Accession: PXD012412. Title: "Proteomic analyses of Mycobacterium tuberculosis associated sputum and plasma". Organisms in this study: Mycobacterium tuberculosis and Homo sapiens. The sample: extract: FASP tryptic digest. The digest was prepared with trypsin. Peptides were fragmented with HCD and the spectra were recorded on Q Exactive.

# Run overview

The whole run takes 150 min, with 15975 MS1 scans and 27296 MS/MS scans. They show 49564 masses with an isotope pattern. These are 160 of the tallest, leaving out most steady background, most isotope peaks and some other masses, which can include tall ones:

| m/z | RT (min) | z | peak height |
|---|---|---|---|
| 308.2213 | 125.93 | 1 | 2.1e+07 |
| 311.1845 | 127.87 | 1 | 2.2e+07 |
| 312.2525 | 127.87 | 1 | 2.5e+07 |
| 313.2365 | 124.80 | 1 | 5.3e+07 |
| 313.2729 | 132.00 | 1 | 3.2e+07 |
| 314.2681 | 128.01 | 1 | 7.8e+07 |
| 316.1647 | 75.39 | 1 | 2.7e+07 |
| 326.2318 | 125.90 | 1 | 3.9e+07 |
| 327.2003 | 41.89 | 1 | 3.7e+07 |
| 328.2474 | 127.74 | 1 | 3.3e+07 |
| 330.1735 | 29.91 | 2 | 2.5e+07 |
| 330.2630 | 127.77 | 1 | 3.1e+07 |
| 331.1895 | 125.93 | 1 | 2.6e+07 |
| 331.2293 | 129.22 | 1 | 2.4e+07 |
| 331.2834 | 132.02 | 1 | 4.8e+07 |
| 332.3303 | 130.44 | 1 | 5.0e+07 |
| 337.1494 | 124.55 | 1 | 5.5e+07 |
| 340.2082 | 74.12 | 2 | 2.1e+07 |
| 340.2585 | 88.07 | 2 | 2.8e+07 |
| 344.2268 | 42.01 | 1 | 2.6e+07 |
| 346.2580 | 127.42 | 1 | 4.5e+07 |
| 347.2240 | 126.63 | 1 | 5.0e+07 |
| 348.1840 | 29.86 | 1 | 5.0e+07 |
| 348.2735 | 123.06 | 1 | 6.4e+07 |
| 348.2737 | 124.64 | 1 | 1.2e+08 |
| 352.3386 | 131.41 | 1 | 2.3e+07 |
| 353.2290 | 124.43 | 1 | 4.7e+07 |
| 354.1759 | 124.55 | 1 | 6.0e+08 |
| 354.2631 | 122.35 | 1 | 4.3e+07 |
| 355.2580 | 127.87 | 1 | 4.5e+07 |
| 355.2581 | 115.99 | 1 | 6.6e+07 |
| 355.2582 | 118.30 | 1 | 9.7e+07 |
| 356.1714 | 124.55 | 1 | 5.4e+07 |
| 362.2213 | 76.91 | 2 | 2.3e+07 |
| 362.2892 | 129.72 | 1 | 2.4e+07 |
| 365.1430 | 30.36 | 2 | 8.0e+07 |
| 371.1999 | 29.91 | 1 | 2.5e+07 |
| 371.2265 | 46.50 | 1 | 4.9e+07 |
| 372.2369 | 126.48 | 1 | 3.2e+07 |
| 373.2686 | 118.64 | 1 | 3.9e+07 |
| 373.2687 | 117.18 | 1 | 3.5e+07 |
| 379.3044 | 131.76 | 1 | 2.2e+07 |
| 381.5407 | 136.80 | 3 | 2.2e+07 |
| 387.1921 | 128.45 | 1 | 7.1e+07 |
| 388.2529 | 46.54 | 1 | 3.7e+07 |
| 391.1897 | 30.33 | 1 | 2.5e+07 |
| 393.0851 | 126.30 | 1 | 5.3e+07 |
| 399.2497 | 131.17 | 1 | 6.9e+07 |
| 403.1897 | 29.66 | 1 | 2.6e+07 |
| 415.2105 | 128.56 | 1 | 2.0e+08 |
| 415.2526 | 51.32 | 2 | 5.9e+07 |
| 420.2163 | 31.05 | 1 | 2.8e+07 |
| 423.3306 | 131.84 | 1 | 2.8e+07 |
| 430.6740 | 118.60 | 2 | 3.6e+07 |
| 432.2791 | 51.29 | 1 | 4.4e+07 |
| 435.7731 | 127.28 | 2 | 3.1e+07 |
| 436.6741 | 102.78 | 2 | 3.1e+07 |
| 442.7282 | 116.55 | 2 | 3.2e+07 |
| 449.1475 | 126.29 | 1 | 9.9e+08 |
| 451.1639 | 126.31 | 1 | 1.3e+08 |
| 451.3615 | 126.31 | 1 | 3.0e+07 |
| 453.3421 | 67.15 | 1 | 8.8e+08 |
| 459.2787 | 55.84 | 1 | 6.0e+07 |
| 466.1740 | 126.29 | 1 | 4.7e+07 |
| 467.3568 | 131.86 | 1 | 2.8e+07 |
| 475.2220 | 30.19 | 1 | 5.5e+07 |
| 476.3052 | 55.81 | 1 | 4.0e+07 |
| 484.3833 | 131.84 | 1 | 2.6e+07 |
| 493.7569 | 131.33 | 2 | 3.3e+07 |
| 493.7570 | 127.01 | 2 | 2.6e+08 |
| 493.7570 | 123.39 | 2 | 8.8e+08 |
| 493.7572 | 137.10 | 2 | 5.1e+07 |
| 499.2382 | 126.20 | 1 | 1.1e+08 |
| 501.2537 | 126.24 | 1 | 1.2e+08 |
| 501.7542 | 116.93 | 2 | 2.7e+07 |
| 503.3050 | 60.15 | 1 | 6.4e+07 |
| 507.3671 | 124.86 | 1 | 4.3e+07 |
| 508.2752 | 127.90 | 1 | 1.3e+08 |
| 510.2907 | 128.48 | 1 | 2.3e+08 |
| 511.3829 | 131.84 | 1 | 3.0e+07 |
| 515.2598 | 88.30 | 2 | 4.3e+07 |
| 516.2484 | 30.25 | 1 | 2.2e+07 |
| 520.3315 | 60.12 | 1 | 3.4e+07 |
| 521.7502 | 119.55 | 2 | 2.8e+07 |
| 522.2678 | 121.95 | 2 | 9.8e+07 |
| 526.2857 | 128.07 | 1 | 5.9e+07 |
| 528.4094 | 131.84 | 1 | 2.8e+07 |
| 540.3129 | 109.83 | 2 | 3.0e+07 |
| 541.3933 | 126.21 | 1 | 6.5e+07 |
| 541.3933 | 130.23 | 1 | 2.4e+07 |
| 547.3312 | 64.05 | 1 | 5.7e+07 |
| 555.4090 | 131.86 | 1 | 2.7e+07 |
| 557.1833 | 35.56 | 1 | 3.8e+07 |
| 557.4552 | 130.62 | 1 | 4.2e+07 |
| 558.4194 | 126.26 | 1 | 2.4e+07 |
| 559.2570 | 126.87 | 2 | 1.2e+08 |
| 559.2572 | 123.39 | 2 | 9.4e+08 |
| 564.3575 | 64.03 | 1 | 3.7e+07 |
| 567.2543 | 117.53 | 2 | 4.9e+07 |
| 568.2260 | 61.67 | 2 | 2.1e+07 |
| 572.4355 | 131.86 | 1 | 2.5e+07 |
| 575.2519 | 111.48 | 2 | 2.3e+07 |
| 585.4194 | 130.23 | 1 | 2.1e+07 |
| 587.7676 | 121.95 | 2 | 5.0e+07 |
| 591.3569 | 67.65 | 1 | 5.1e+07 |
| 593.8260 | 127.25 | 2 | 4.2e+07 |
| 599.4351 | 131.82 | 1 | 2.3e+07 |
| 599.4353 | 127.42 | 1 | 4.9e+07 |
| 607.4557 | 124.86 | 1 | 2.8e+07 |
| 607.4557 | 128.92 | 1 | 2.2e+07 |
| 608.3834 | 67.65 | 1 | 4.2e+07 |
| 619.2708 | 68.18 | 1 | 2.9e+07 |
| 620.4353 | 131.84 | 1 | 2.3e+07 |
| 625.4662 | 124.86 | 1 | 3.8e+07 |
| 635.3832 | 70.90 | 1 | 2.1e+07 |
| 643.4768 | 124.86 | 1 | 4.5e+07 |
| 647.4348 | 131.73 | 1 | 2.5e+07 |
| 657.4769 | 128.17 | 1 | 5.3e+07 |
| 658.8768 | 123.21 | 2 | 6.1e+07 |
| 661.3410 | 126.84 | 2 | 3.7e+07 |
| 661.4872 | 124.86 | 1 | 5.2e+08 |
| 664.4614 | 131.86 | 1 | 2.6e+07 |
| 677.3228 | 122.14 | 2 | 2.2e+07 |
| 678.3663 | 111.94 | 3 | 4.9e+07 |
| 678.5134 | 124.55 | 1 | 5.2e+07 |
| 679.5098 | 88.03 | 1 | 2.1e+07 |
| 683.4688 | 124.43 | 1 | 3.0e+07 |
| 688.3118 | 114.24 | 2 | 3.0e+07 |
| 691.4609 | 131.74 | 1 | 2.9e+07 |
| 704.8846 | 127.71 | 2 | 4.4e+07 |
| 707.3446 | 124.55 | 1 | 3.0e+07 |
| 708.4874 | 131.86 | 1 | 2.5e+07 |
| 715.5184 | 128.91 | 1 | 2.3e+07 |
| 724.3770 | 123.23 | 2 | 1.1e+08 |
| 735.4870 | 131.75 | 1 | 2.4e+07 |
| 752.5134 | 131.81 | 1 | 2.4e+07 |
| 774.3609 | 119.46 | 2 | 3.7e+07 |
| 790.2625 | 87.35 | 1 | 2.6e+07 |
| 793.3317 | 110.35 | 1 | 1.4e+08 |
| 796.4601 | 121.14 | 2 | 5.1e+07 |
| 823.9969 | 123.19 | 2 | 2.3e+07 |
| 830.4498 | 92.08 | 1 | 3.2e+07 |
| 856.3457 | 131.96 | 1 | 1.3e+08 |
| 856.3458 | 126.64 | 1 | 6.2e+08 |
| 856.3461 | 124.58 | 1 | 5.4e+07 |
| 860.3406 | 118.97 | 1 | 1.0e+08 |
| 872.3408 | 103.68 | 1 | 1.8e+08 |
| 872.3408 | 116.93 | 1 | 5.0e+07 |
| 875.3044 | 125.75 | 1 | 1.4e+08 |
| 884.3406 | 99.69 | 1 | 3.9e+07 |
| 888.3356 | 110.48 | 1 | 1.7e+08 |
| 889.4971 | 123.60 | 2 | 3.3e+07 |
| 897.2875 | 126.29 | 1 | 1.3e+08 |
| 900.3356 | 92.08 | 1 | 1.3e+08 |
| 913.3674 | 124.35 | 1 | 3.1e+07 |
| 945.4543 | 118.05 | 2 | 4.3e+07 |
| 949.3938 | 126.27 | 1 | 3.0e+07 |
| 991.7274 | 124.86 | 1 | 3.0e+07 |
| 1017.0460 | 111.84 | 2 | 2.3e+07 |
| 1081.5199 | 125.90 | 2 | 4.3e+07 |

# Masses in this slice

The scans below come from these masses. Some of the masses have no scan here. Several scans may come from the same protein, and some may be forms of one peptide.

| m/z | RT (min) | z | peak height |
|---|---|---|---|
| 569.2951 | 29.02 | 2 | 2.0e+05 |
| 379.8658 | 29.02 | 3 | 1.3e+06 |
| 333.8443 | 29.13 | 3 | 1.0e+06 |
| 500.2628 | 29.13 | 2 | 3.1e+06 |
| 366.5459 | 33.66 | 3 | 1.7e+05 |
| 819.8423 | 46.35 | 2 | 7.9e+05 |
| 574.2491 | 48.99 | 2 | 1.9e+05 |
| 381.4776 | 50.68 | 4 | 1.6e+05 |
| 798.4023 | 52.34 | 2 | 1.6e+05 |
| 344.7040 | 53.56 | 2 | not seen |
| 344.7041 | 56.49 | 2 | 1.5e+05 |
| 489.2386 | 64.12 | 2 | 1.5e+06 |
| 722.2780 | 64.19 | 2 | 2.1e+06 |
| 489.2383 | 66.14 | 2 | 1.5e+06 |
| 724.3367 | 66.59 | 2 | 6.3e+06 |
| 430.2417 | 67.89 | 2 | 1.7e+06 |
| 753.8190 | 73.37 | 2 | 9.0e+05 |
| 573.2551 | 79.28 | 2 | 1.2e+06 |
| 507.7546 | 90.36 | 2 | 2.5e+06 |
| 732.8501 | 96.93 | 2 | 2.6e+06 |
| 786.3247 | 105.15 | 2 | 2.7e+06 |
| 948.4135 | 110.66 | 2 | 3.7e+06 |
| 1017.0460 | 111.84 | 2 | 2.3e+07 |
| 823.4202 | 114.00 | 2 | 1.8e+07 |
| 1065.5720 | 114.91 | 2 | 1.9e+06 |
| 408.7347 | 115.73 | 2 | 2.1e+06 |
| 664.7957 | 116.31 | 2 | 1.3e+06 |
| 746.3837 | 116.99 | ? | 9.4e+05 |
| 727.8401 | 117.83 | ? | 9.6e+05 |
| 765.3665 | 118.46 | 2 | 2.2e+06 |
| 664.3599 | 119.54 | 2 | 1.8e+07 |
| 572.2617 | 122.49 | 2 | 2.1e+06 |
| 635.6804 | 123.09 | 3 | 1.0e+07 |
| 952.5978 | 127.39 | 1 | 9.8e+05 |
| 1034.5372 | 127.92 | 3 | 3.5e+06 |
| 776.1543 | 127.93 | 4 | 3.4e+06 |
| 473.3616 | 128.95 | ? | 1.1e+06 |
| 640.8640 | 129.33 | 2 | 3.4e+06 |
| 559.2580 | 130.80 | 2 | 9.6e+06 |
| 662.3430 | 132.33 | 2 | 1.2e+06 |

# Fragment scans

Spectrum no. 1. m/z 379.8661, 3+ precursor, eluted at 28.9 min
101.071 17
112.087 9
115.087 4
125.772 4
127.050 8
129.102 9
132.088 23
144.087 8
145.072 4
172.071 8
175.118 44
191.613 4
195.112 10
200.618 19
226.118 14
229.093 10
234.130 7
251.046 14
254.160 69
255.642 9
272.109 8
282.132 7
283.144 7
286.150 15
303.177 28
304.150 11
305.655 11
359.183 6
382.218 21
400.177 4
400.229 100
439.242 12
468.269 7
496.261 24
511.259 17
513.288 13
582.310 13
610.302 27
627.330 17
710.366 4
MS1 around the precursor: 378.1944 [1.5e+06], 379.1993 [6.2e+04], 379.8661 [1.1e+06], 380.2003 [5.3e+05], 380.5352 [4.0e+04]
Call: RPQGGNQPQR
Reliability: secure, 99%
Also possible: nothing close
From: Basic salivary proline-rich protein 3 (PRB3, Q04118) (or a close relative)
Fragment matches:
m/z 175.118: y1
m/z 303.177: y2
m/z 400.229: y3
m/z 200.618: y3(2+)
m/z 254.160: b2
m/z 382.218: b3
m/z 191.613: b3(2+)
m/z 439.242: b4
m/z 496.261: b5
m/z 610.302: b6
m/z 305.655: b6(2+)
m/z 286.150: y2-NH3
m/z 511.259: y4-NH3
m/z 468.269: a5
m/z 582.310: a6
m/z 172.071: int(GN)
m/z 226.118: int(PQ)
m/z 229.093: int(GGN)
m/z 101.071: immonium Q
m/z 112.087: immonium R-NH3

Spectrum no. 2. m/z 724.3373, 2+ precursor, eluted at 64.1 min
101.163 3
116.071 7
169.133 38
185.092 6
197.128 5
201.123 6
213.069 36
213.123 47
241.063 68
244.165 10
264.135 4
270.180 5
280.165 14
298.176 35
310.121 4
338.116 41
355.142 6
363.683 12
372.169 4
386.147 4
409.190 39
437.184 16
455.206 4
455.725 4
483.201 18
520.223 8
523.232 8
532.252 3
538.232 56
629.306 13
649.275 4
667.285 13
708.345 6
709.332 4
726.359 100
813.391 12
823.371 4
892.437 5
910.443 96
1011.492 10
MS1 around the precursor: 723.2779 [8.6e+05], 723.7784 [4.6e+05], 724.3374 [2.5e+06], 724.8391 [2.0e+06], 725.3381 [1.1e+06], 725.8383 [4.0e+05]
Call: C(+39.99)PPVTPSPPC(+57.02)QPK
Reliability: favoured, 75%
Also possible: other - outside chance, 25%
From: Small proline-rich protein 2E (SPRR2E, P22531) (or a close relative), if the peptide is right
Fragment matches:
m/z 244.165: y2
m/z 532.252: y4
m/z 629.306: y5
m/z 726.359: y6
m/z 363.683: y6(2+)
m/z 813.391: y7
m/z 910.443: y8
m/z 455.725: y8(2+)
m/z 1011.492: y9
m/z 241.063: b2
m/z 338.116: b3
m/z 437.184: b4
m/z 538.232: b5
m/z 709.332: y6-NH3
m/z 892.437: y8-H2O
m/z 520.223: b5-H2O
m/z 213.069: a2
m/z 310.121: a3
m/z 409.190: a4
m/z 169.133: int(PV-CO)
m/z 185.092: int(PS)
m/z 197.128: int(PV)
m/z 201.123: int(VT)
m/z 280.165: int(PVT-H2O)
m/z 298.176: int(PVT)
m/z 355.142: int(PPC(+57.02))
m/z 386.147: int(PC(+57.02)Q)
m/z 483.201: int(PPC(+57.02)Q)
m/z 667.285: int(PSPPC(+57.02)Q)

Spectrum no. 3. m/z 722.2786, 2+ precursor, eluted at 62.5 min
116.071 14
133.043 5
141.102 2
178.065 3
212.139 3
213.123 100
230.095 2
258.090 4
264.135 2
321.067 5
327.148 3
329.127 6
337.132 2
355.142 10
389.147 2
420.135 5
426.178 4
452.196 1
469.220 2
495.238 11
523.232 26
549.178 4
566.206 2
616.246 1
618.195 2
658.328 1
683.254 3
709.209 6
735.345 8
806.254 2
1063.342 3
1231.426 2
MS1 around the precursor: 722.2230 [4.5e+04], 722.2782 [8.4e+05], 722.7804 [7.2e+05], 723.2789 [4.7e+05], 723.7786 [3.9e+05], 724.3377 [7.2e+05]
Call: C(+57.02)C(+57.02)VEC(+57.02)PPC(+57.02)PAPP
Reliability: secure, 99%
Also possible: nothing close
From: Immunoglobulin heavy constant gamma 2 (IGHG2, P01859)
Fragment matches:
m/z 116.071: y1
m/z 213.123: y2
m/z 735.345: y7
m/z 321.067: b2
m/z 420.135: b3
m/z 549.178: b4
m/z 709.209: b5
m/z 806.254: b6
m/z 1063.342: b8
m/z 1231.426: b10
m/z 133.043: a1
m/z 230.095: int(C(+57.02)P-CO)
m/z 258.090: int(C(+57.02)P)
m/z 329.127: int(C(+57.02)PA)
m/z 355.142: int(C(+57.02)PP)
m/z 389.147: int(C(+57.02)VE)
m/z 426.178: int(PC(+57.02)PA)
m/z 452.196: int(PPC(+57.02)P)
m/z 523.232: int(PPC(+57.02)PA)

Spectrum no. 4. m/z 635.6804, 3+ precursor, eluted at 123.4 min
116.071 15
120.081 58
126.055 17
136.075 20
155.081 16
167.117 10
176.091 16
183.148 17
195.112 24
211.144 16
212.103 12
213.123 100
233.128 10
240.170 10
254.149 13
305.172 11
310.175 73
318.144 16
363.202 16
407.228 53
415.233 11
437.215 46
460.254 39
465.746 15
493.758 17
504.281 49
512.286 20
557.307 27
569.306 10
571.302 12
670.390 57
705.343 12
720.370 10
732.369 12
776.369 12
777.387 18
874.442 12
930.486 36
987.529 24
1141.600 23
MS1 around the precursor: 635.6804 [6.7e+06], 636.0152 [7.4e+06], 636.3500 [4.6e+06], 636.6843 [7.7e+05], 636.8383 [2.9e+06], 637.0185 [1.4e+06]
Call: IPPPPPAPYGPGIFPPPPP
Reliability: secure, 99%
Also possible: nothing close
From: Submaxillary gland androgen-regulated protein 3B (SMR3B, P02814)
Fragment matches:
m/z 116.071: y1
m/z 213.123: y2
m/z 310.175: y3
m/z 407.228: y4
m/z 504.281: y5
m/z 211.144: b2
m/z 670.390: b7
m/z 987.529: b10
m/z 1141.600: b12
m/z 195.112: y2-H2O
m/z 183.148: a2
m/z 155.081: int(GP)
m/z 212.103: int(GPG)
m/z 318.144: int(PYG)
m/z 363.202: int(PPPA)
m/z 415.233: int(PGIF)
m/z 460.254: int(PPPPA)
m/z 512.286: int(PGIFP)
m/z 557.307: int(PPPPPA)
m/z 120.081: immonium F
m/z 136.075: immonium Y

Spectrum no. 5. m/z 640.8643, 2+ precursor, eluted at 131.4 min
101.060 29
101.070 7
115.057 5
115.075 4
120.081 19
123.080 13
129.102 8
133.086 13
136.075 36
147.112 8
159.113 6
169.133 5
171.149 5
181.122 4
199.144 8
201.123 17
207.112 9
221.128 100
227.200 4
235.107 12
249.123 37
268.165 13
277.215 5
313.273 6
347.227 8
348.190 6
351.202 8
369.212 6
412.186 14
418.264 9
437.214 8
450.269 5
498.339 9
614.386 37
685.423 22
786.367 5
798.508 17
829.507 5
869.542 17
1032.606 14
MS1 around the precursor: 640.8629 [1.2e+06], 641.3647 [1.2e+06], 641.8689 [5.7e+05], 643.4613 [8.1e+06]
Call: TFYALAPVATVK
Reliability: secure, 99%
Also possible: nothing close
From: Gastric triacylglycerol lipase (LIPF, P07098)
Fragment matches:
m/z 147.112: y1
m/z 347.227: y3
m/z 418.264: y4
m/z 614.386: y6
m/z 685.423: y7
m/z 798.508: y8
m/z 869.542: y9
m/z 1032.606: y10
m/z 249.123: b2
m/z 412.186: b3
m/z 129.102: y1-H2O
m/z 221.128: a2
m/z 201.123: int(TV)
m/z 207.112: int(YA-CO)
m/z 235.107: int(YA)
m/z 268.165: int(APV)
m/z 348.190: int(YAL)
m/z 369.212: int(PVAT)
m/z 120.081: immonium F
m/z 136.075: immonium Y

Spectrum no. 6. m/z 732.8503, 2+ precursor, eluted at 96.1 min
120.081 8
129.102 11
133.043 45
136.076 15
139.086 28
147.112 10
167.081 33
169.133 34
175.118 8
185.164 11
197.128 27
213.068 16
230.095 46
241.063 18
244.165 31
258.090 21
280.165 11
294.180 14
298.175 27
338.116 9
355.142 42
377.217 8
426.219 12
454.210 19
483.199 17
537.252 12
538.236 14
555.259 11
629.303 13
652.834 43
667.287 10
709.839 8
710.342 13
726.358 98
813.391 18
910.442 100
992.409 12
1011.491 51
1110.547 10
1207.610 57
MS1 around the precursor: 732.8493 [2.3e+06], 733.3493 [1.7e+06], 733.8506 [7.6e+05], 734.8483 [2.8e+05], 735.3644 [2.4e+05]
Call: C(+57.02)PPVTPSPPC(+57.02)QPK
Reliability: secure, 99%
Also possible: nothing close
From: Small proline-rich protein 2E (SPRR2E, P22531) (or a close relative)
Fragment matches:
m/z 147.112: y1
m/z 244.165: y2
m/z 629.303: y5
m/z 726.358: y6
m/z 813.391: y7
m/z 910.442: y8
m/z 1011.491: y9
m/z 1110.547: y10
m/z 1207.610: y11
m/z 652.834: y12(2+)
m/z 258.090: b2
m/z 355.142: b3
m/z 454.210: b4
m/z 555.259: b5
m/z 129.102: y1-H2O
m/z 537.252: b5-H2O
m/z 133.043: a1
m/z 230.095: a2
m/z 169.133: int(PV-CO)
m/z 197.128: int(PV)
m/z 280.165: int(PVT-H2O)
m/z 294.180: int(PPV)
m/z 298.175: int(PVT)
m/z 483.199: int(PPC(+57.02)Q)
m/z 667.287: int(PSPPC(+57.02)Q)

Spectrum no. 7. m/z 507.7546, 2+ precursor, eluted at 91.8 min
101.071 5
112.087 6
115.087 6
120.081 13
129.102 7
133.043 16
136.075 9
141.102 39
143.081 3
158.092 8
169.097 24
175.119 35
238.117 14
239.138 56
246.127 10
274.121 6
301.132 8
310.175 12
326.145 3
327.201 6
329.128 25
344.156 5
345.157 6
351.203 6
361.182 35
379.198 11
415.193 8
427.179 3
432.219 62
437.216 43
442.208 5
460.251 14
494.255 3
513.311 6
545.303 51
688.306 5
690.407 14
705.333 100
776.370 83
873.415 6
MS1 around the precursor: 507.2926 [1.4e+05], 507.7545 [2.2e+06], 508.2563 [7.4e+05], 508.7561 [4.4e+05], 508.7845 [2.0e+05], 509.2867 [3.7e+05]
Call: (+27.99)-IPAC(+57.02)IAGER
Reliability: probable, 85%
Also possible: other - outside chance, 15%
From: Neutrophil defensin 1 (DEFA1, P59665) (or a close relative)
Fragment matches:
m/z 175.119: y1
m/z 361.182: y3
m/z 432.219: y4
m/z 545.303: y5
m/z 705.333: y6
m/z 776.370: y7
m/z 873.415: y8
m/z 437.216: y8(2+)
m/z 239.138: b2
m/z 310.175: b3
m/z 158.092: y1-NH3
m/z 344.156: y3-NH3
m/z 415.193: y4-NH3
m/z 688.306: y6-NH3
m/z 141.102: int(PA-CO)
m/z 169.097: int(PA)
m/z 246.127: int(C(+57.02)I-CO)
m/z 274.121: int(C(+57.02)I)
m/z 329.128: int(PAC(+57.02))
m/z 345.157: int(AC(+57.02)I)
m/z 442.208: int(PAC(+57.02)I)
m/z 112.087: immonium R-NH3
m/z 133.043: immonium C(cam)

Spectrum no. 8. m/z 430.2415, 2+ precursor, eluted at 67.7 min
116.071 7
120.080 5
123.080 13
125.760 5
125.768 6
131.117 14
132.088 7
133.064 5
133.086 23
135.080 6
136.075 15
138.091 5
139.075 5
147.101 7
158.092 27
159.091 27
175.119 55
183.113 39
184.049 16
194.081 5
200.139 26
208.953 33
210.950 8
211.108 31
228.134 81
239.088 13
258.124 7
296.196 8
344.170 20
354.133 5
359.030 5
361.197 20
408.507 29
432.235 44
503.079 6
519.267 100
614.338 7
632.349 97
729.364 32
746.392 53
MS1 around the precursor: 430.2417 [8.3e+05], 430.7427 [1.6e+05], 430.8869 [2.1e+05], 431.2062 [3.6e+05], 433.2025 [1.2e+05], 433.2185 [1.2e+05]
Call: LNLSAWR
Reliability: secure, 99%
Also possible: nothing close
From: Eosinophil peroxidase (EPX, P11678)
Fragment matches:
m/z 175.119: y1
m/z 361.197: y2
m/z 432.235: y3
m/z 519.267: y4
m/z 632.349: y5
m/z 746.392: y6
m/z 228.134: b2
m/z 158.092: y1-NH3
m/z 344.170: y2-NH3
m/z 614.338: y5-H2O
m/z 729.364: y6-NH3
m/z 211.108: b2-NH3
m/z 200.139: a2
m/z 258.124: int(AW)
m/z 159.091: immonium W

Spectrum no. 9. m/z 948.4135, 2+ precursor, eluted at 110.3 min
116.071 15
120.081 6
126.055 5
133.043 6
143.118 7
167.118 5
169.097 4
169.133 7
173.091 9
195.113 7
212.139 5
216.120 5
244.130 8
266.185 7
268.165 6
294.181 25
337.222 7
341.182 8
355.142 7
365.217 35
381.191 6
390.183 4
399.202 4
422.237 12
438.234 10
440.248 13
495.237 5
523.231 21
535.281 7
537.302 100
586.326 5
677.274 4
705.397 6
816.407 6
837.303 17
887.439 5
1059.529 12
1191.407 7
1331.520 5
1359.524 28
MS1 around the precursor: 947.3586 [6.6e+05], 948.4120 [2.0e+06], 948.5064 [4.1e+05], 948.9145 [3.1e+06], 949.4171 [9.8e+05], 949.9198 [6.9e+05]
Call: KC(+57.02)C(+57.02)VEC(+57.02)PPC(+57.02)PAPPVAGP
Reliability: secure, 99%
Also possible: nothing close
From: Immunoglobulin heavy constant gamma 2 (IGHG2, P01859)
Fragment matches:
m/z 116.071: y1
m/z 173.091: y2
m/z 244.130: y3
m/z 440.248: y5
m/z 537.302: y6
m/z 705.397: y8
m/z 1059.529: y11
m/z 677.274: b5
m/z 837.303: b6
m/z 1359.524: b11
m/z 167.118: int(PP-CO)
m/z 169.097: int(PA)
m/z 195.113: int(PP)
m/z 268.165: int(PVA)
m/z 294.181: int(PPV)
m/z 355.142: int(C(+57.02)PP)
m/z 365.217: int(APPV)
m/z 422.237: int(PPVAG)
m/z 523.231: int(PPC(+57.02)PA)
m/z 133.043: immonium C(cam)

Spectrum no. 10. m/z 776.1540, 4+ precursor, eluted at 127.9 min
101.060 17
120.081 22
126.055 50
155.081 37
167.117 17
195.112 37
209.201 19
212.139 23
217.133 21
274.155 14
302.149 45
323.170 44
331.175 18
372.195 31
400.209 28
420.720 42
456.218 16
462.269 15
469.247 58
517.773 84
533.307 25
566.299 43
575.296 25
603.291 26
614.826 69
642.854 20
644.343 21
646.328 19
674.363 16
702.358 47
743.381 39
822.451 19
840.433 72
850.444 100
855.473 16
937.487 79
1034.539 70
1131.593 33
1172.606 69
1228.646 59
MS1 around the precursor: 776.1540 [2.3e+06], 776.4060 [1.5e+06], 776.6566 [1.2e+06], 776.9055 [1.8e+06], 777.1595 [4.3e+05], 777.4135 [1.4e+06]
Call: GPYPPGPLAPPQPFGPGFVPPPPPPPYGPGR
Reliability: probable, 90%
Also possible: nothing close
From: Submaxillary gland androgen-regulated protein 3B (SMR3B, P02814)
Fragment matches:
m/z 646.328: y6
m/z 743.381: y7
m/z 372.195: y7(2+)
m/z 840.433: y8
m/z 420.720: y8(2+)
m/z 937.487: y9
m/z 469.247: y9(2+)
m/z 1034.539: y10
m/z 517.773: y10(2+)
m/z 1131.593: y11
m/z 566.299: y11(2+)
m/z 1228.646: y12
m/z 614.826: y12(2+)
m/z 155.081: b2
m/z 850.444: b9
m/z 1172.606: b12
m/z 822.451: a9
m/z 167.117: int(PP-CO)
m/z 195.112: int(PP)
m/z 302.149: int(PFG)
m/z 323.170: int(PPQ)
m/z 462.269: int(PPGPL)
m/z 533.307: int(PPGPLA)
m/z 603.291: int(PFGPGF)
m/z 120.081: immonium F

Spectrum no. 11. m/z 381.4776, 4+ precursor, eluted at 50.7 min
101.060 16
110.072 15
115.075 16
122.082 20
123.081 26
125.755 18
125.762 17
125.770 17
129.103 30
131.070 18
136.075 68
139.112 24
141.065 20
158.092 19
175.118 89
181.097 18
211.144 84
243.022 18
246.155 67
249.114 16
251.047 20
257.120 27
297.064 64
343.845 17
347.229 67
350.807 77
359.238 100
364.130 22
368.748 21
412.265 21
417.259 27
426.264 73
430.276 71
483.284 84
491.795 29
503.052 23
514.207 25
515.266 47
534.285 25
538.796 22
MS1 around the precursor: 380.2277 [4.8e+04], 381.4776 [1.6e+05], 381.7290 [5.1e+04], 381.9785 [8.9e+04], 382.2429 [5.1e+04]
Call: RRPLLGASNQALAR
Reliability: secure, 99%
Also possible: nothing close
From: Eosinophil peroxidase (EPX, P11678)
Fragment matches:
m/z 175.118: y1
m/z 246.155: y2
m/z 359.238: y3
m/z 430.276: y4
m/z 347.229: b6(2+)
m/z 426.264: b8(2+)
m/z 483.284: b9(2+)
m/z 158.092: y1-NH3
m/z 412.265: y4-H2O
m/z 417.259: b8-H2O(2+)
m/z 538.796: b10-NH3(2+)
m/z 211.144: int(PL)

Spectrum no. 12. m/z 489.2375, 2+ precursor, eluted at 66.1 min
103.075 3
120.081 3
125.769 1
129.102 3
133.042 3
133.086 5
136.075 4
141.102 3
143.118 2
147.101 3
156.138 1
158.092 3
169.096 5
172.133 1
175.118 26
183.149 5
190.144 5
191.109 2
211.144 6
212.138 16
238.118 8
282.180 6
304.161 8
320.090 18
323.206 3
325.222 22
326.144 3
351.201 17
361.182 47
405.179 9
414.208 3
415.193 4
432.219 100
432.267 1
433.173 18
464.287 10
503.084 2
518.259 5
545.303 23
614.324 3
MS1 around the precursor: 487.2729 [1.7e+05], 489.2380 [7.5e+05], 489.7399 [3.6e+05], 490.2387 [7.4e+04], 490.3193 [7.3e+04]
Compared with scan 7, this peptide measures about 37.03 Da lighter. The peaks in common include that scan's y1, y3, y4 and y5.
Call: IPAC(+47.98)IAGER
Reliability: probable, 90%
Also possible: nothing close
From: Neutrophil defensin 1 (DEFA1, P59665) (or a close relative)
Fragment matches:
m/z 175.118: y1
m/z 304.161: y2
m/z 361.182: y3
m/z 432.219: y4
m/z 545.303: y5
m/z 211.144: b2
m/z 282.180: b3
m/z 433.173: b4
m/z 158.092: y1-NH3
m/z 414.208: y4-H2O
m/z 415.193: y4-NH3
m/z 183.149: a2
m/z 405.179: a4
m/z 141.102: int(PA-CO)
m/z 169.096: int(PA)
m/z 320.090: int(PAC(+47.98))

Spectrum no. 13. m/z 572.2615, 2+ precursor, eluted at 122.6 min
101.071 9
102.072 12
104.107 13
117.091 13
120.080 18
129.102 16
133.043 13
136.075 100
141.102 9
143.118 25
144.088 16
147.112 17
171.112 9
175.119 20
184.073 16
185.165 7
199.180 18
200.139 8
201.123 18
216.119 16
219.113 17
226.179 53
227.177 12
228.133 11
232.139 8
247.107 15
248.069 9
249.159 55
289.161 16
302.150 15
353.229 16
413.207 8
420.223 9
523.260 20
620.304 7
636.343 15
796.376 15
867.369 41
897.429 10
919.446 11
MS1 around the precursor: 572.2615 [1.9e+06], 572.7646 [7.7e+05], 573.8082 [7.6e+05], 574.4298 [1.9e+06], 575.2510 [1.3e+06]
Call: YISC(+57.02)AEC(+57.02)LK
Reliability: secure, 99%
Also possible: nothing close
From: Integrin beta-2 (ITGB2, P05107)
Fragment matches:
m/z 147.112: y1
m/z 420.223: y3
m/z 620.304: y5
m/z 867.369: y7
m/z 129.102: y1-H2O
m/z 302.150: y5-NH3(2+)
m/z 249.159: a2
m/z 133.043: immonium C(cam)
m/z 136.075: immonium Y

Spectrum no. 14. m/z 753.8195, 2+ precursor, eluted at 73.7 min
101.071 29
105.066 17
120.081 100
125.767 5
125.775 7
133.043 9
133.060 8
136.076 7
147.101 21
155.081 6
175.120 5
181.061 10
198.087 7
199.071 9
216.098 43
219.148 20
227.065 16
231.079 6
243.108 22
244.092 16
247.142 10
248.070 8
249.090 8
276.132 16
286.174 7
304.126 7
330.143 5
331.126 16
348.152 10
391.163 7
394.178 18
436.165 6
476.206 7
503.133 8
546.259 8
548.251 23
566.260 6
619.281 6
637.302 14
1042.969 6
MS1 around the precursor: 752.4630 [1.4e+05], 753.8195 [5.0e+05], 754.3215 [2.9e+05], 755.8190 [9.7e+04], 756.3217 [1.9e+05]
Call: FVM(+15.99)TAASC(+57.02)FQSQN
Reliability: secure, 99%
Also possible: nothing close
From: Azurocidin (AZU1, P20160)
Fragment matches:
m/z 133.060: y1
m/z 348.152: y3
m/z 476.206: y4
m/z 247.142: b2
m/z 394.178: b3
m/z 566.260: b5
m/z 637.302: b6
m/z 243.108: y2-H2O
m/z 244.092: y2-NH3
m/z 330.143: y3-H2O
m/z 331.126: y3-NH3
m/z 548.251: b5-H2O
m/z 619.281: b6-H2O
m/z 219.148: a2
m/z 198.087: int(QS-H2O)
m/z 216.098: int(QS)
m/z 231.079: int(M(+15.99)T-H2O)
m/z 248.070: int(SC(+57.02))
m/z 249.090: int(M(+15.99)T)
m/z 276.132: int(FQ)
m/z 391.163: int(M(+15.99)TAA)
m/z 436.165: int(C(+57.02)FQ)
m/z 101.071: immonium Q
m/z 120.081: immonium F
m/z 133.043: immonium C(cam)

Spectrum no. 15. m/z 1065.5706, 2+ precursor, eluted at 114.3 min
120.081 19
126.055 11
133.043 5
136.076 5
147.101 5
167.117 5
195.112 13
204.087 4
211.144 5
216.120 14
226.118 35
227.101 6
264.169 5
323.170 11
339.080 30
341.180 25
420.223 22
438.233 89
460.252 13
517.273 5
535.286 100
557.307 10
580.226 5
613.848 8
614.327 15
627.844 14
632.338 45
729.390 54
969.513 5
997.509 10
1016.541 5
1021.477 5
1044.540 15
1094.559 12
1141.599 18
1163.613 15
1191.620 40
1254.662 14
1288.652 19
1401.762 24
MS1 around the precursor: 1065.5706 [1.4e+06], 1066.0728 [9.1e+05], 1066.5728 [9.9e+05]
Compared with scan 4, the neutral mass is about 225.11 Da heavier. Recurring here: that scan's b2 and b12. Shifted by that mass: that scan's y1 to 341.180 (y3 here), y2 to 438.233 (y4 here), y3 to 535.286 (y5 here), y4 to 632.338 (y6 here), y5 to 729.390 (y7 here).
Call: IPPPPPAPYGPGIFPPPPPQP
Reliability: probable, 90%
Also possible: nothing close
From: Submaxillary gland androgen-regulated protein 3B (SMR3B, P02814)
Fragment matches:
m/z 341.180: y3
m/z 438.233: y4
m/z 535.286: y5
m/z 632.338: y6
m/z 729.390: y7
m/z 211.144: b2
m/z 1141.599: b12
m/z 1401.762: b14
m/z 226.118: y2-H2O
m/z 227.101: y2-NH3
m/z 323.170: y3-H2O
m/z 420.223: y4-H2O
m/z 969.513: b10-H2O
m/z 167.117: int(PP-CO)
m/z 195.112: int(PP)
m/z 460.252: int(PPPPA)
m/z 517.273: int(PPPPQ)
m/z 557.307: int(PPPPPA)
m/z 614.327: int(PPPPPQ)
m/z 120.081: immonium F
m/z 136.076: immonium Y

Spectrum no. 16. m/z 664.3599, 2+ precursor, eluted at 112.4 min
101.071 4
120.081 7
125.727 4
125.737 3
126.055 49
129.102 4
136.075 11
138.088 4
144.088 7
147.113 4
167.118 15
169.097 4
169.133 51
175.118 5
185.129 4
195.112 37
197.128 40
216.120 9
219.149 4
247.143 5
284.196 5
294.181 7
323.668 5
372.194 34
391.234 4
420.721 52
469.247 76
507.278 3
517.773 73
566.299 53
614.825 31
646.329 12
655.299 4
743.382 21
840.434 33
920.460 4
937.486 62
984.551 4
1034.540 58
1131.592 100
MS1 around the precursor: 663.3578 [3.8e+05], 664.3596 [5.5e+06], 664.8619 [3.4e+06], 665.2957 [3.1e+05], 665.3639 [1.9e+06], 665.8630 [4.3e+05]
Compared with scan 10, this peptide measures about 1773.88 Da lighter. Shared peaks include that scan's y8(2+), y9, y9(2+), y10, y10(2+), y11, y11(2+) and y12(2+).
Call: VPPPPPPPYGPGR
Reliability: secure, 99%
Also possible: nothing close
From: Submaxillary gland androgen-regulated protein 3B (SMR3B, P02814)
Fragment matches:
m/z 175.118: y1
m/z 646.329: y6
m/z 323.668: y6(2+)
m/z 743.382: y7
m/z 372.194: y7(2+)
m/z 840.434: y8
m/z 420.721: y8(2+)
m/z 937.486: y9
m/z 469.247: y9(2+)
m/z 1034.540: y10
m/z 517.773: y10(2+)
m/z 1131.592: y11
m/z 566.299: y11(2+)
m/z 614.825: y12(2+)
m/z 197.128: b2
m/z 294.181: b3
m/z 391.234: b4
m/z 920.460: y9-NH3
m/z 169.133: a2
m/z 167.118: int(PP-CO)
m/z 195.112: int(PP)
m/z 136.075: immonium Y

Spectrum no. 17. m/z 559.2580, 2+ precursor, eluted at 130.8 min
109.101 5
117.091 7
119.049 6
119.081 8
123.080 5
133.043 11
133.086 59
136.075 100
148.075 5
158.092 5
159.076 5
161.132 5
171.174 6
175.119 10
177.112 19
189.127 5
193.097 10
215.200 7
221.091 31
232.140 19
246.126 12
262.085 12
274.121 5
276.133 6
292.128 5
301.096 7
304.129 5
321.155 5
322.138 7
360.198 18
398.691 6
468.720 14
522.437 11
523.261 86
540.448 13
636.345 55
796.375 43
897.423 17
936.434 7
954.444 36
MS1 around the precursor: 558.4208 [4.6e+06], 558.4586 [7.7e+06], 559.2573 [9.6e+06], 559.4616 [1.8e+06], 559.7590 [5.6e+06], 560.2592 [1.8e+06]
Call: YGTC(+57.02)IYQGR
Reliability: secure, 99%
Also possible: nothing close
From: Neutrophil defensin 1 (DEFA1, P59665) (or a close relative)
Fragment matches:
m/z 175.119: y1
m/z 232.140: y2
m/z 360.198: y3
m/z 523.261: y4
m/z 636.345: y5
m/z 796.375: y6
m/z 398.691: y6(2+)
m/z 897.423: y7
m/z 954.444: y8
m/z 221.091: b2
m/z 322.138: b3
m/z 158.092: y1-NH3
m/z 936.434: y8-H2O
m/z 468.720: y8-H2O(2+)
m/z 304.129: b3-H2O
m/z 193.097: a2
m/z 159.076: int(GT)
m/z 246.126: int(C(+57.02)I-CO)
m/z 262.085: int(TC(+57.02))
m/z 274.121: int(C(+57.02)I)
m/z 292.128: int(YQ)
m/z 133.043: immonium C(cam)
m/z 136.075: immonium Y

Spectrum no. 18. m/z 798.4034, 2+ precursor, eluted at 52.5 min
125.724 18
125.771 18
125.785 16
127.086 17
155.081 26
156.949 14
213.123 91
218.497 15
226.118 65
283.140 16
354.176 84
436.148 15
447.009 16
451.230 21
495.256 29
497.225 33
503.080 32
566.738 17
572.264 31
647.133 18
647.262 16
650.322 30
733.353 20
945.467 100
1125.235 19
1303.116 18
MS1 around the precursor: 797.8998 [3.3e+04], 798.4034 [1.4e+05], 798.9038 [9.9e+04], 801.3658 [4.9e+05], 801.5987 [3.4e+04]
Call: not identified

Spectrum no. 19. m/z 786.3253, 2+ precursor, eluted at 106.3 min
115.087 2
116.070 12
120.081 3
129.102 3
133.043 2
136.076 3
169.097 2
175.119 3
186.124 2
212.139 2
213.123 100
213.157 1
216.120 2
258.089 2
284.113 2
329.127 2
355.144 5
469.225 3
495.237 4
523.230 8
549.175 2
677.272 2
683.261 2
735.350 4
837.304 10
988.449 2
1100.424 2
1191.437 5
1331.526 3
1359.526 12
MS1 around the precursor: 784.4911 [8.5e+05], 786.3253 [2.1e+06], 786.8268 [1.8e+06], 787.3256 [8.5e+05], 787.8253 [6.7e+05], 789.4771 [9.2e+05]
Compared with scan 3, this peptide measures about 128.09 Da heavier. The peaks in common include that scan's y1, y2 and y7. Moved by the same mass: scan 3's b4 to 677.272 (b5 here), b5 to 837.304 (b6 here), b8 to 1191.437 (b9 here), b10 to 1359.526 (b11 here).
Call: KC(+57.02)C(+57.02)VEC(+57.02)PPC(+57.02)PAPP
Reliability: probable, 90%
Also possible: nothing close
From: Immunoglobulin heavy constant gamma 2 (IGHG2, P01859)
Fragment matches:
m/z 116.070: y1
m/z 213.123: y2
m/z 735.350: y7
m/z 677.272: b5
m/z 837.304: b6
m/z 1191.437: b9
m/z 1359.526: b11
m/z 1331.526: a11
m/z 169.097: int(PA)
m/z 258.089: int(C(+57.02)P)
m/z 329.127: int(C(+57.02)PA)
m/z 355.144: int(C(+57.02)PP)
m/z 523.230: int(PPC(+57.02)PA)
m/z 549.175: int(C(+57.02)C(+57.02)VE)
m/z 133.043: immonium C(cam)

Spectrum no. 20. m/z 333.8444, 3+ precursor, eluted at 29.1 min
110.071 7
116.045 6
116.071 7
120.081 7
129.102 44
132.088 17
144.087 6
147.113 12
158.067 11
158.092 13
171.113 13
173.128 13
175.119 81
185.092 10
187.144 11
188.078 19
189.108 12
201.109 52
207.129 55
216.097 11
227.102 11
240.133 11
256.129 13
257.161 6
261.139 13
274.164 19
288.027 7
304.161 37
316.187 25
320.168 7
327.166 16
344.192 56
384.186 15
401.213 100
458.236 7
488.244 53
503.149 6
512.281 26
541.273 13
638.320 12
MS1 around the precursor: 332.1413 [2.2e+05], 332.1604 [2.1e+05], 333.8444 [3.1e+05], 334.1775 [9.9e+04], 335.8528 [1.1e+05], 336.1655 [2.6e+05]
Call: KQSPASPER
Reliability: secure, 99%
Also possible: nothing close
From: Keratin, type I cytoskeletal 13 (KRT13, P13646) (or a close relative), a common contaminant
Fragment matches:
m/z 175.119: y1
m/z 304.161: y2
m/z 401.213: y3
m/z 201.109: y3(2+)
m/z 488.244: y4
m/z 257.161: b2
m/z 344.192: b3
m/z 512.281: b5
m/z 158.092: y1-NH3
m/z 384.186: y3-NH3
m/z 541.273: y5-H2O
m/z 638.320: y6-H2O
m/z 240.133: b2-NH3
m/z 120.081: b2-H2O(2+)
m/z 327.166: b3-NH3
m/z 185.092: int(SP)
m/z 216.097: int(QS)
m/z 227.102: int(PE)
m/z 256.129: int(SPA)

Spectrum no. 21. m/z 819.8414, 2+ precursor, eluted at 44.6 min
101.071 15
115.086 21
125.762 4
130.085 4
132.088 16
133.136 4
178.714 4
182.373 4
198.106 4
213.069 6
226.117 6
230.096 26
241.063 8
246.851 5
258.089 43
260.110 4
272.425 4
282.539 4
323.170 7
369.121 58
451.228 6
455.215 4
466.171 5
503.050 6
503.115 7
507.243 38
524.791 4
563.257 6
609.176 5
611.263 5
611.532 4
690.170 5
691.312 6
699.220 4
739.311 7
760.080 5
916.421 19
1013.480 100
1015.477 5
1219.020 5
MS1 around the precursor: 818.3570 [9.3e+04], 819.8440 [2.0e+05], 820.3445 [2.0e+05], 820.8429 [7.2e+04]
Call: C(+39.99)PQPC(+57.02)PPQQC(+57.02)QQK
Reliability: favoured, 75%
Also possible: other - outside chance, 25%
From: Small proline-rich protein 2A (SPRR2A, P35326) (or a close relative), if the peptide is right
Fragment matches:
m/z 563.257: y4
m/z 691.312: y5
m/z 916.421: y7
m/z 1013.480: y8
m/z 507.243: y8(2+)
m/z 241.063: b2
m/z 369.121: b3
m/z 466.171: b4
m/z 130.085: y1-NH3
m/z 609.176: b5-NH3
m/z 213.069: a2
m/z 226.117: int(PQ)
m/z 230.096: int(PC(+57.02)-CO)
m/z 258.089: int(PC(+57.02))
m/z 323.170: int(PQP)
m/z 451.228: int(PPQQ)
m/z 739.311: int(PPQQC(+57.02)Q)
m/z 101.071: immonium Q

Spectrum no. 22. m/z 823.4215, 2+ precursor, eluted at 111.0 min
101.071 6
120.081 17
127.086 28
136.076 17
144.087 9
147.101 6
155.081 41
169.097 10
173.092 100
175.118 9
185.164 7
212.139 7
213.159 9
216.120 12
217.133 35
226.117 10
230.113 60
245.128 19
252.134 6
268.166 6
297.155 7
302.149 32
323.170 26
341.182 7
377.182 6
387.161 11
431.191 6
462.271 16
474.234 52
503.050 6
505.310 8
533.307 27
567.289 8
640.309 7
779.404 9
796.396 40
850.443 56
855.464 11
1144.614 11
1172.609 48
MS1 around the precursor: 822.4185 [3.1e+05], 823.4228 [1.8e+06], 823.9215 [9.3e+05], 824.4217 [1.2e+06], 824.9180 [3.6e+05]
Compared with scan 10, this peptide measures about 1455.76 Da lighter. Recurring here: scan 10's b2, b9 and b12.
Call: GPYPPGPLAPPQPFGPG
Reliability: probable, 90%
Also possible: nothing close
From: Submaxillary gland androgen-regulated protein 3B (SMR3B, P02814)
Fragment matches:
m/z 173.092: y2
m/z 230.113: y3
m/z 377.182: y4
m/z 474.234: y5
m/z 796.396: y8
m/z 155.081: b2
m/z 779.404: b8
m/z 850.443: b9
m/z 1172.609: b12
m/z 127.086: a2
m/z 1144.614: a12
m/z 169.097: int(AP)
m/z 217.133: int(PF-CO)
m/z 226.117: int(PQ)
m/z 245.128: int(PF)
m/z 252.134: int(PPG)
m/z 268.166: int(GPL)
m/z 302.149: int(PFG)
m/z 323.170: int(PPQ)
m/z 462.271: int(PPGPL)
m/z 533.307: int(PPGPLA)
m/z 567.289: int(PPQPF)
m/z 101.071: immonium Q
m/z 120.081: immonium F
m/z 136.076: immonium Y

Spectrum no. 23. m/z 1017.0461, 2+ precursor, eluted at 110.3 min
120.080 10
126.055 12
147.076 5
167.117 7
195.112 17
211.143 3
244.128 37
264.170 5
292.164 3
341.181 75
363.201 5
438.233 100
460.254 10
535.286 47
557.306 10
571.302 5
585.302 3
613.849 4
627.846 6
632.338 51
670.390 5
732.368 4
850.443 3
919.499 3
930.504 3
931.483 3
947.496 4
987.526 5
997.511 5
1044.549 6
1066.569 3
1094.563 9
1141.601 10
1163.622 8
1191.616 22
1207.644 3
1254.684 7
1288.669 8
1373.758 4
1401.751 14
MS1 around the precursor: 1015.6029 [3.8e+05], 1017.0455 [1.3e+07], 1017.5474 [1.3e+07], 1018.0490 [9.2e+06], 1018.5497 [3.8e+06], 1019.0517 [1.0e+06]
Call: unidentified

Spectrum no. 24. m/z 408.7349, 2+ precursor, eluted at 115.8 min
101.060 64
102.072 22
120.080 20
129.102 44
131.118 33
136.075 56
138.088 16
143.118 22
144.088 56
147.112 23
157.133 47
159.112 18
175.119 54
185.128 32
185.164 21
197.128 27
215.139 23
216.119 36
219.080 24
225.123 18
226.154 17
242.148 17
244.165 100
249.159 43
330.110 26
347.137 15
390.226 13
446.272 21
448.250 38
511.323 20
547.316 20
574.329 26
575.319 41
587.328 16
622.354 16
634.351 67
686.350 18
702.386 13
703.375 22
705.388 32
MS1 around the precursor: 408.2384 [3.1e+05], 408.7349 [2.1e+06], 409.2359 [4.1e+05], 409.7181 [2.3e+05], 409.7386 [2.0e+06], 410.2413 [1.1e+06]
Call: IQAM(+15.99)IPK
Reliability: secure, 99%
Also possible: nothing close
From: Pulmonary surfactant-associated protein B (SFTPB, P07988)
Fragment matches:
m/z 147.112: y1
m/z 244.165: y2
m/z 575.319: y5
m/z 703.375: y6
m/z 242.148: b2
m/z 129.102: y1-H2O
m/z 226.154: y2-H2O
m/z 511.323: y5-CH4SO
m/z 686.350: y6-NH3
m/z 225.123: b2-NH3

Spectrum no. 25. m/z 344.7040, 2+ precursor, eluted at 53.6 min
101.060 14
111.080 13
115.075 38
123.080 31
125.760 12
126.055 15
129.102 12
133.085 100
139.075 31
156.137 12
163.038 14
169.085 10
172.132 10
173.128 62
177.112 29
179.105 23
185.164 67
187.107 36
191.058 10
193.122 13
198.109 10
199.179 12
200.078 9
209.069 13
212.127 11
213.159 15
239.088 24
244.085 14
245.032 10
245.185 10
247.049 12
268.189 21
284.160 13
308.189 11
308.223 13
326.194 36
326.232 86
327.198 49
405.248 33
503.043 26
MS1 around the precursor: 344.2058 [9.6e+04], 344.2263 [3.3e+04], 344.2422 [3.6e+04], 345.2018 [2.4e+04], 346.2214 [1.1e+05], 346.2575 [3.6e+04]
Call: no confident match

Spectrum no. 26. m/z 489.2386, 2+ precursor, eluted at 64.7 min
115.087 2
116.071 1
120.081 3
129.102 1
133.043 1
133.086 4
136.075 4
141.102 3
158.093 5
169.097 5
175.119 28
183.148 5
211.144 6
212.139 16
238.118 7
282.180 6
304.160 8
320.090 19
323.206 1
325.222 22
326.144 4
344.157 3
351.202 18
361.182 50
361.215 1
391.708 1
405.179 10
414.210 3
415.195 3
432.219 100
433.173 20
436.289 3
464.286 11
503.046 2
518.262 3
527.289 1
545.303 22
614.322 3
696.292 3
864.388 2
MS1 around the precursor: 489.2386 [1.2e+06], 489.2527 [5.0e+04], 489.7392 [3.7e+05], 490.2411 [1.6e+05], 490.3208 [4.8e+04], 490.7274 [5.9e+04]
Same precursor as scan 12. The peaks in common include that scan's b2, b3, b4, y1, y2, y3, y4 and y5.
Call: IPAC(+47.98)IAGER
Reliability: probable, 90%
Also possible: nothing close
From: Neutrophil defensin 1 (DEFA1, P59665) (or a close relative)
Fragment matches:
m/z 175.119: y1
m/z 304.160: y2
m/z 361.182: y3
m/z 432.219: y4
m/z 545.303: y5
m/z 696.292: y6
m/z 864.388: y8
m/z 211.144: b2
m/z 282.180: b3
m/z 433.173: b4
m/z 158.093: y1-NH3
m/z 344.157: y3-NH3
m/z 414.210: y4-H2O
m/z 415.195: y4-NH3
m/z 527.289: y5-H2O
m/z 183.148: a2
m/z 405.179: a4
m/z 141.102: int(PA-CO)
m/z 169.097: int(PA)
m/z 320.090: int(PAC(+47.98))

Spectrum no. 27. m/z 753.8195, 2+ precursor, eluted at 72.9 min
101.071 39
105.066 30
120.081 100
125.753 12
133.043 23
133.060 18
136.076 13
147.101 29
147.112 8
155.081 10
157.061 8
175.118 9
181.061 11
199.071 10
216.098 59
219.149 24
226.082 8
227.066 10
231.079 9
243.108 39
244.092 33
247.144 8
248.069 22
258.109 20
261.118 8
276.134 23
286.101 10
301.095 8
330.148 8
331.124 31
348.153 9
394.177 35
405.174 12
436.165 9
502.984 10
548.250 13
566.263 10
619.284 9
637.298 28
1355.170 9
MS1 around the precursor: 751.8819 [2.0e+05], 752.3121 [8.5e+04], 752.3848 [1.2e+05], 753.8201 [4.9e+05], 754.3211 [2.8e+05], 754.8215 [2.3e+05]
The same precursor as scan 14. Recurring here: that scan's b2, b3, b5, b6, y1 and y3.
Call: FVM(+15.99)TAASC(+57.02)FQSQN
Reliability: secure, 99%
Also possible: nothing close
From: Azurocidin (AZU1, P20160)
Fragment matches:
m/z 133.060: y1
m/z 261.118: y2
m/z 348.153: y3
m/z 247.144: b2
m/z 394.177: b3
m/z 566.263: b5
m/z 637.298: b6
m/z 243.108: y2-H2O
m/z 244.092: y2-NH3
m/z 331.124: y3-NH3
m/z 548.250: b5-H2O
m/z 619.284: b6-H2O
m/z 219.149: a2
m/z 216.098: int(QS)
m/z 248.069: int(SC(+57.02))
m/z 276.134: int(FQ)
m/z 436.165: int(C(+57.02)FQ)
m/z 101.071: immonium Q
m/z 120.081: immonium F
m/z 133.043: immonium C(cam)

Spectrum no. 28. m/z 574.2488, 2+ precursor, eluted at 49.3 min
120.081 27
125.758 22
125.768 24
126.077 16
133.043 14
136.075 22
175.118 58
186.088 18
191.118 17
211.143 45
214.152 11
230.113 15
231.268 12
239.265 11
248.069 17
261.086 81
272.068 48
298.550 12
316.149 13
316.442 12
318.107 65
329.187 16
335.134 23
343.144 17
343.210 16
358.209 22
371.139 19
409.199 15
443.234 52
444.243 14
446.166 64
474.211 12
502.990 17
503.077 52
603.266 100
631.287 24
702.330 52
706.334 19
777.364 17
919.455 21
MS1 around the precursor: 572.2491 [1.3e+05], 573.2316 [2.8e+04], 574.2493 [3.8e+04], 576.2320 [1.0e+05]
Call: YN(-17.03)GQVC(+57.02)GGPGR
Reliability: favoured, 65%
Also possible: YNGQ(-17.03)VC(+57.02)GGPGR - outside chance, 10%; other - outside chance, 25%
Positional isomers that this scan does not fully resolve.
From: Integrin beta-2 (ITGB2, P05107), if the peptide is right
Fragment matches (best match):
m/z 175.118: y1
m/z 443.234: y5
m/z 603.266: y6
m/z 702.330: y7
m/z 261.086: b2
m/z 318.107: b3
m/z 446.166: b4
m/z 186.088: int(GQ)
m/z 133.043: immonium C(cam)
m/z 136.075: immonium Y

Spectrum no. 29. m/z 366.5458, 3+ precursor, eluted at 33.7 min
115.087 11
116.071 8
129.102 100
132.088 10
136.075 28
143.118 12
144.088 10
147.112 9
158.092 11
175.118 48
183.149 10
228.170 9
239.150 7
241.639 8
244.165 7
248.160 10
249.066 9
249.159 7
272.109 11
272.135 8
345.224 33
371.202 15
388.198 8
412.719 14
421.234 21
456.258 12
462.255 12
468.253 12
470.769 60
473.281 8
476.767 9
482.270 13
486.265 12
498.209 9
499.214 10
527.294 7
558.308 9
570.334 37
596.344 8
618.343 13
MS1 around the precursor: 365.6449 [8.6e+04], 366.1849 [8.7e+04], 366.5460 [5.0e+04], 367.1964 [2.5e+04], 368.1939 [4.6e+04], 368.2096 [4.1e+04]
Call: ATLQRAPSPR via the M+1 peak
Reliability: uncertain, 50%
Also possible: other - uncertain, 50%
From: Striated muscle preferentially expressed protein kinase (SPEG, Q15772), if the peptide is right
Fragment matches:
m/z 175.118: y1
m/z 456.258: y4
m/z 527.294: y5
m/z 570.334: b5
m/z 158.092: y1-NH3

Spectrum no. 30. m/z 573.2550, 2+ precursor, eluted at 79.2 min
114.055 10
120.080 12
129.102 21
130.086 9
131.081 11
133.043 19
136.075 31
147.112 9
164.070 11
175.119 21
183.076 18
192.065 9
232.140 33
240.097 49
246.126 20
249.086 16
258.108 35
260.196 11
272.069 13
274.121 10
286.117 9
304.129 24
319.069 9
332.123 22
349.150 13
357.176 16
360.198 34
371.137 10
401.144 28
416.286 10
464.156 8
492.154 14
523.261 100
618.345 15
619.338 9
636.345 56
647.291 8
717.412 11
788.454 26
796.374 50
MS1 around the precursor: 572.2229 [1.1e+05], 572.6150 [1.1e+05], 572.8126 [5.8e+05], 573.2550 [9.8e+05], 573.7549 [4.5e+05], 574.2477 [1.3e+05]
Against scan 17, this peptide measures about 27.99 Da heavier. The peaks in common include that scan's y1, y2, y3, y4, y5 and y6. Shifted by that mass: scan 17's b2 to 249.086.
Call: (+27.99)-YGTC(+57.02)IYQGR
Reliability: probable, 90%
Also possible: nothing close
From: Neutrophil defensin 1 (DEFA1, P59665) (or a close relative)
Fragment matches:
m/z 175.119: y1
m/z 232.140: y2
m/z 360.198: y3
m/z 523.261: y4
m/z 636.345: y5
m/z 796.374: y6
m/z 192.065: b1
m/z 249.086: b2
m/z 332.123: b3-H2O
m/z 492.154: b4-H2O
m/z 164.070: a1
m/z 246.126: int(C(+57.02)I-CO)
m/z 274.121: int(C(+57.02)I)
m/z 349.150: int(YQG)
m/z 133.043: immonium C(cam)
m/z 136.075: immonium Y

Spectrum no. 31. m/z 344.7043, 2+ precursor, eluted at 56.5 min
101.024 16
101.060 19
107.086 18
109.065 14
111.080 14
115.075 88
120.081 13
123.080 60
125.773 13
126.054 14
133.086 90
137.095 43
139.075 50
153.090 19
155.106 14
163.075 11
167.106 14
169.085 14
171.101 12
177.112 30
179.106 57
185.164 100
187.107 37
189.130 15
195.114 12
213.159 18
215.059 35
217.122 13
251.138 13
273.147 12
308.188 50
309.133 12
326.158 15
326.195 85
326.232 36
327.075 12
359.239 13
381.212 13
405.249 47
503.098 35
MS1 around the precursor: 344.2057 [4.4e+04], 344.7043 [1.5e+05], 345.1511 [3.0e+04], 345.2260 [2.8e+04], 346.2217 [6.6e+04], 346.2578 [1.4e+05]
Call: IPPPPPA
Reliability: uncertain, 40%
Also possible: other - uncertain, 60%
From: Submaxillary gland androgen-regulated protein 3B (SMR3B, P02814) (or a close relative), if the peptide is right
Fragment matches:
m/z 187.107: y2
m/z 381.212: y4
m/z 405.249: b4

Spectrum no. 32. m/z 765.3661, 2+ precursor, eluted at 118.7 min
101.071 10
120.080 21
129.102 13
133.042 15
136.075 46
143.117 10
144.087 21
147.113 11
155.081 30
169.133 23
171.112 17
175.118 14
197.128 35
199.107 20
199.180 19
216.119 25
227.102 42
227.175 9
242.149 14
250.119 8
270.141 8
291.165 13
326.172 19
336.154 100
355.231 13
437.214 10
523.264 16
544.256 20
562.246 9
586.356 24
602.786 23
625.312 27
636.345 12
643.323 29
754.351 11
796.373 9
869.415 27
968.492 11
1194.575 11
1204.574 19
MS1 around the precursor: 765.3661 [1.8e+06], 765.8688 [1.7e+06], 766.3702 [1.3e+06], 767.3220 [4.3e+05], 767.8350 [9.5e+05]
Call: VPEPGC(+57.02)TKVPEPGY
Reliability: favoured, 65%
Also possible: other - outside chance, 35%
From: Small proline-rich protein 3 (SPRR3, Q9UBC9), if the peptide is right
Fragment matches:
m/z 336.154: y3
m/z 562.246: y5
m/z 1204.574: y11
m/z 602.786: y11(2+)
m/z 197.128: b2
m/z 326.172: b3
m/z 869.415: b8
m/z 968.492: b9
m/z 1194.575: b11
m/z 437.214: y8-NH3(2+)
m/z 169.133: a2
m/z 155.081: int(PG)
m/z 199.107: int(PE-CO)
m/z 227.102: int(PE)
m/z 544.256: int(PGC(+57.02)TK)
m/z 643.323: int(PGC(+57.02)TKV)
m/z 133.042: immonium C(cam)
m/z 136.075: immonium Y

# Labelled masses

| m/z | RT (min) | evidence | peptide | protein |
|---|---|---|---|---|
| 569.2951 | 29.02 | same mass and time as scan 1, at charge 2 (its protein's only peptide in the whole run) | RPQGGNQPQR | PRB3 (or a close relative) (rests on one peptide) |
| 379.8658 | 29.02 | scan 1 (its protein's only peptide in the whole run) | RPQGGNQPQR | PRB3 (or a close relative) (rests on one peptide) |
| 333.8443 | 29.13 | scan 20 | KQSPASPER | KRT13 (or a close relative), a contaminant |
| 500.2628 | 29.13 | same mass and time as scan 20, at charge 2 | KQSPASPER | KRT13 (or a close relative), a contaminant |
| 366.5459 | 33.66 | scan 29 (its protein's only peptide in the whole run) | ATLQRAPSPR via the M+1 peak (only a guess) | SPEG, if the peptide is right (rests on one peptide) |
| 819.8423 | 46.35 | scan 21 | C(+39.99)PQPC(+57.02)PPQQC(+57.02)QQK (uncertain) | SPRR2A (or a close relative), if the peptide is right |
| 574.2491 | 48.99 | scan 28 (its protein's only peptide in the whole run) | YN(-17.03)GQVC(+57.02)GGPGR (uncertain) | ITGB2, if the peptide is right (rests on one peptide) |
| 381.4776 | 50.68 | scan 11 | RRPLLGASNQALAR | EPX |
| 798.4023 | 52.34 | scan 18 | not assigned | - |
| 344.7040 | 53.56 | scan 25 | not assigned | - |
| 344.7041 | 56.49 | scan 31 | IPPPPPA (only a guess) | SMR3B (or a close relative), if the peptide is right |
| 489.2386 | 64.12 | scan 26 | IPAC(+47.98)IAGER | DEFA1 (or a close relative) |
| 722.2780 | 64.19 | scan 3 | C(+57.02)C(+57.02)VEC(+57.02)PPC(+57.02)PAPP | IGHG2 |
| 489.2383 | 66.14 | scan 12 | IPAC(+47.98)IAGER | DEFA1 (or a close relative) |
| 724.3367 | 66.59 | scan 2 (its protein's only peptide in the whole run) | C(+39.99)PPVTPSPPC(+57.02)QPK (uncertain) | SPRR2E (or a close relative), if the peptide is right (rests on one peptide) |
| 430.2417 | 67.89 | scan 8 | LNLSAWR | EPX |
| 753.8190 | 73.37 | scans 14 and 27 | FVM(+15.99)TAASC(+57.02)FQSQN | AZU1 |
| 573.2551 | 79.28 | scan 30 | (+27.99)-YGTC(+57.02)IYQGR | DEFA1 (or a close relative) |
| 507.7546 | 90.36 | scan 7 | (+27.99)-IPAC(+57.02)IAGER | DEFA1 (or a close relative) |
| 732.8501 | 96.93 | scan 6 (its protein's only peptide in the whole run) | C(+57.02)PPVTPSPPC(+57.02)QPK | SPRR2E (or a close relative) (rests on one peptide) |
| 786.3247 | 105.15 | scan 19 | KC(+57.02)C(+57.02)VEC(+57.02)PPC(+57.02)PAPP | IGHG2 |
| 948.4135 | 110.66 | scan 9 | KC(+57.02)C(+57.02)VEC(+57.02)PPC(+57.02)PAPPVAGP | IGHG2 |
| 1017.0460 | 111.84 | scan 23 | not assigned | - |
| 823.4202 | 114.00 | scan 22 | GPYPPGPLAPPQPFGPG | SMR3B |
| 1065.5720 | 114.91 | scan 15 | IPPPPPAPYGPGIFPPPPPQP | SMR3B |
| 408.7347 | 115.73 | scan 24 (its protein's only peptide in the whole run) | IQAM(+15.99)IPK | SFTPB (rests on one peptide) |
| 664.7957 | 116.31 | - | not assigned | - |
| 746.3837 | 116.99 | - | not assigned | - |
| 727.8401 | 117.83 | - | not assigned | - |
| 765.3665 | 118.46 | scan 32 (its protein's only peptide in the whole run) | VPEPGC(+57.02)TKVPEPGY (uncertain) | SPRR3, if the peptide is right (rests on one peptide) |
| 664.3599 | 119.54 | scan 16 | VPPPPPPPYGPGR | SMR3B |
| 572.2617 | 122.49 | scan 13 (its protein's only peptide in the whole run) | YISC(+57.02)AEC(+57.02)LK | ITGB2 (rests on one peptide) |
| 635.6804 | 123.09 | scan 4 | IPPPPPAPYGPGIFPPPPP | SMR3B |
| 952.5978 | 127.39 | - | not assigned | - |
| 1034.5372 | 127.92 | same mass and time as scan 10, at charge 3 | GPYPPGPLAPPQPFGPGFVPPPPPPPYGPGR | SMR3B |
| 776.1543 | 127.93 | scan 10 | GPYPPGPLAPPQPFGPGFVPPPPPPPYGPGR | SMR3B |
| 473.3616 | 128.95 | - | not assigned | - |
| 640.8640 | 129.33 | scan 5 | TFYALAPVATVK | LIPF |
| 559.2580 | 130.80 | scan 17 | YGTC(+57.02)IYQGR | DEFA1 (or a close relative) |
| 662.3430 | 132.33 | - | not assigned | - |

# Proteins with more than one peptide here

- Scans 3, 9 and 19: 3 peptides of Immunoglobulin heavy constant gamma 2 (IGHG2, P01859). These scans cover residues 101-117 of its 395 residues.
- Scans 4, 10, 15, 16 and 22: 5 peptides of Submaxillary gland androgen-regulated protein 3B (SMR3B, P02814). These scans cover residues 28-79 of its 79 residues. Scan 31 may belong here too.
- Scans 7, 12, 17, 26 and 30: 2 peptides of Neutrophil defensin 1 (DEFA1, P59665). These scans cover residues 70-78 and 80-88 of its 94 residues. Each could also come from a close relative.
- Scans 8 and 11: 2 peptides of Eosinophil peroxidase (EPX, P11678). These scans cover residues 156-169 and 707-713 of its 715 residues.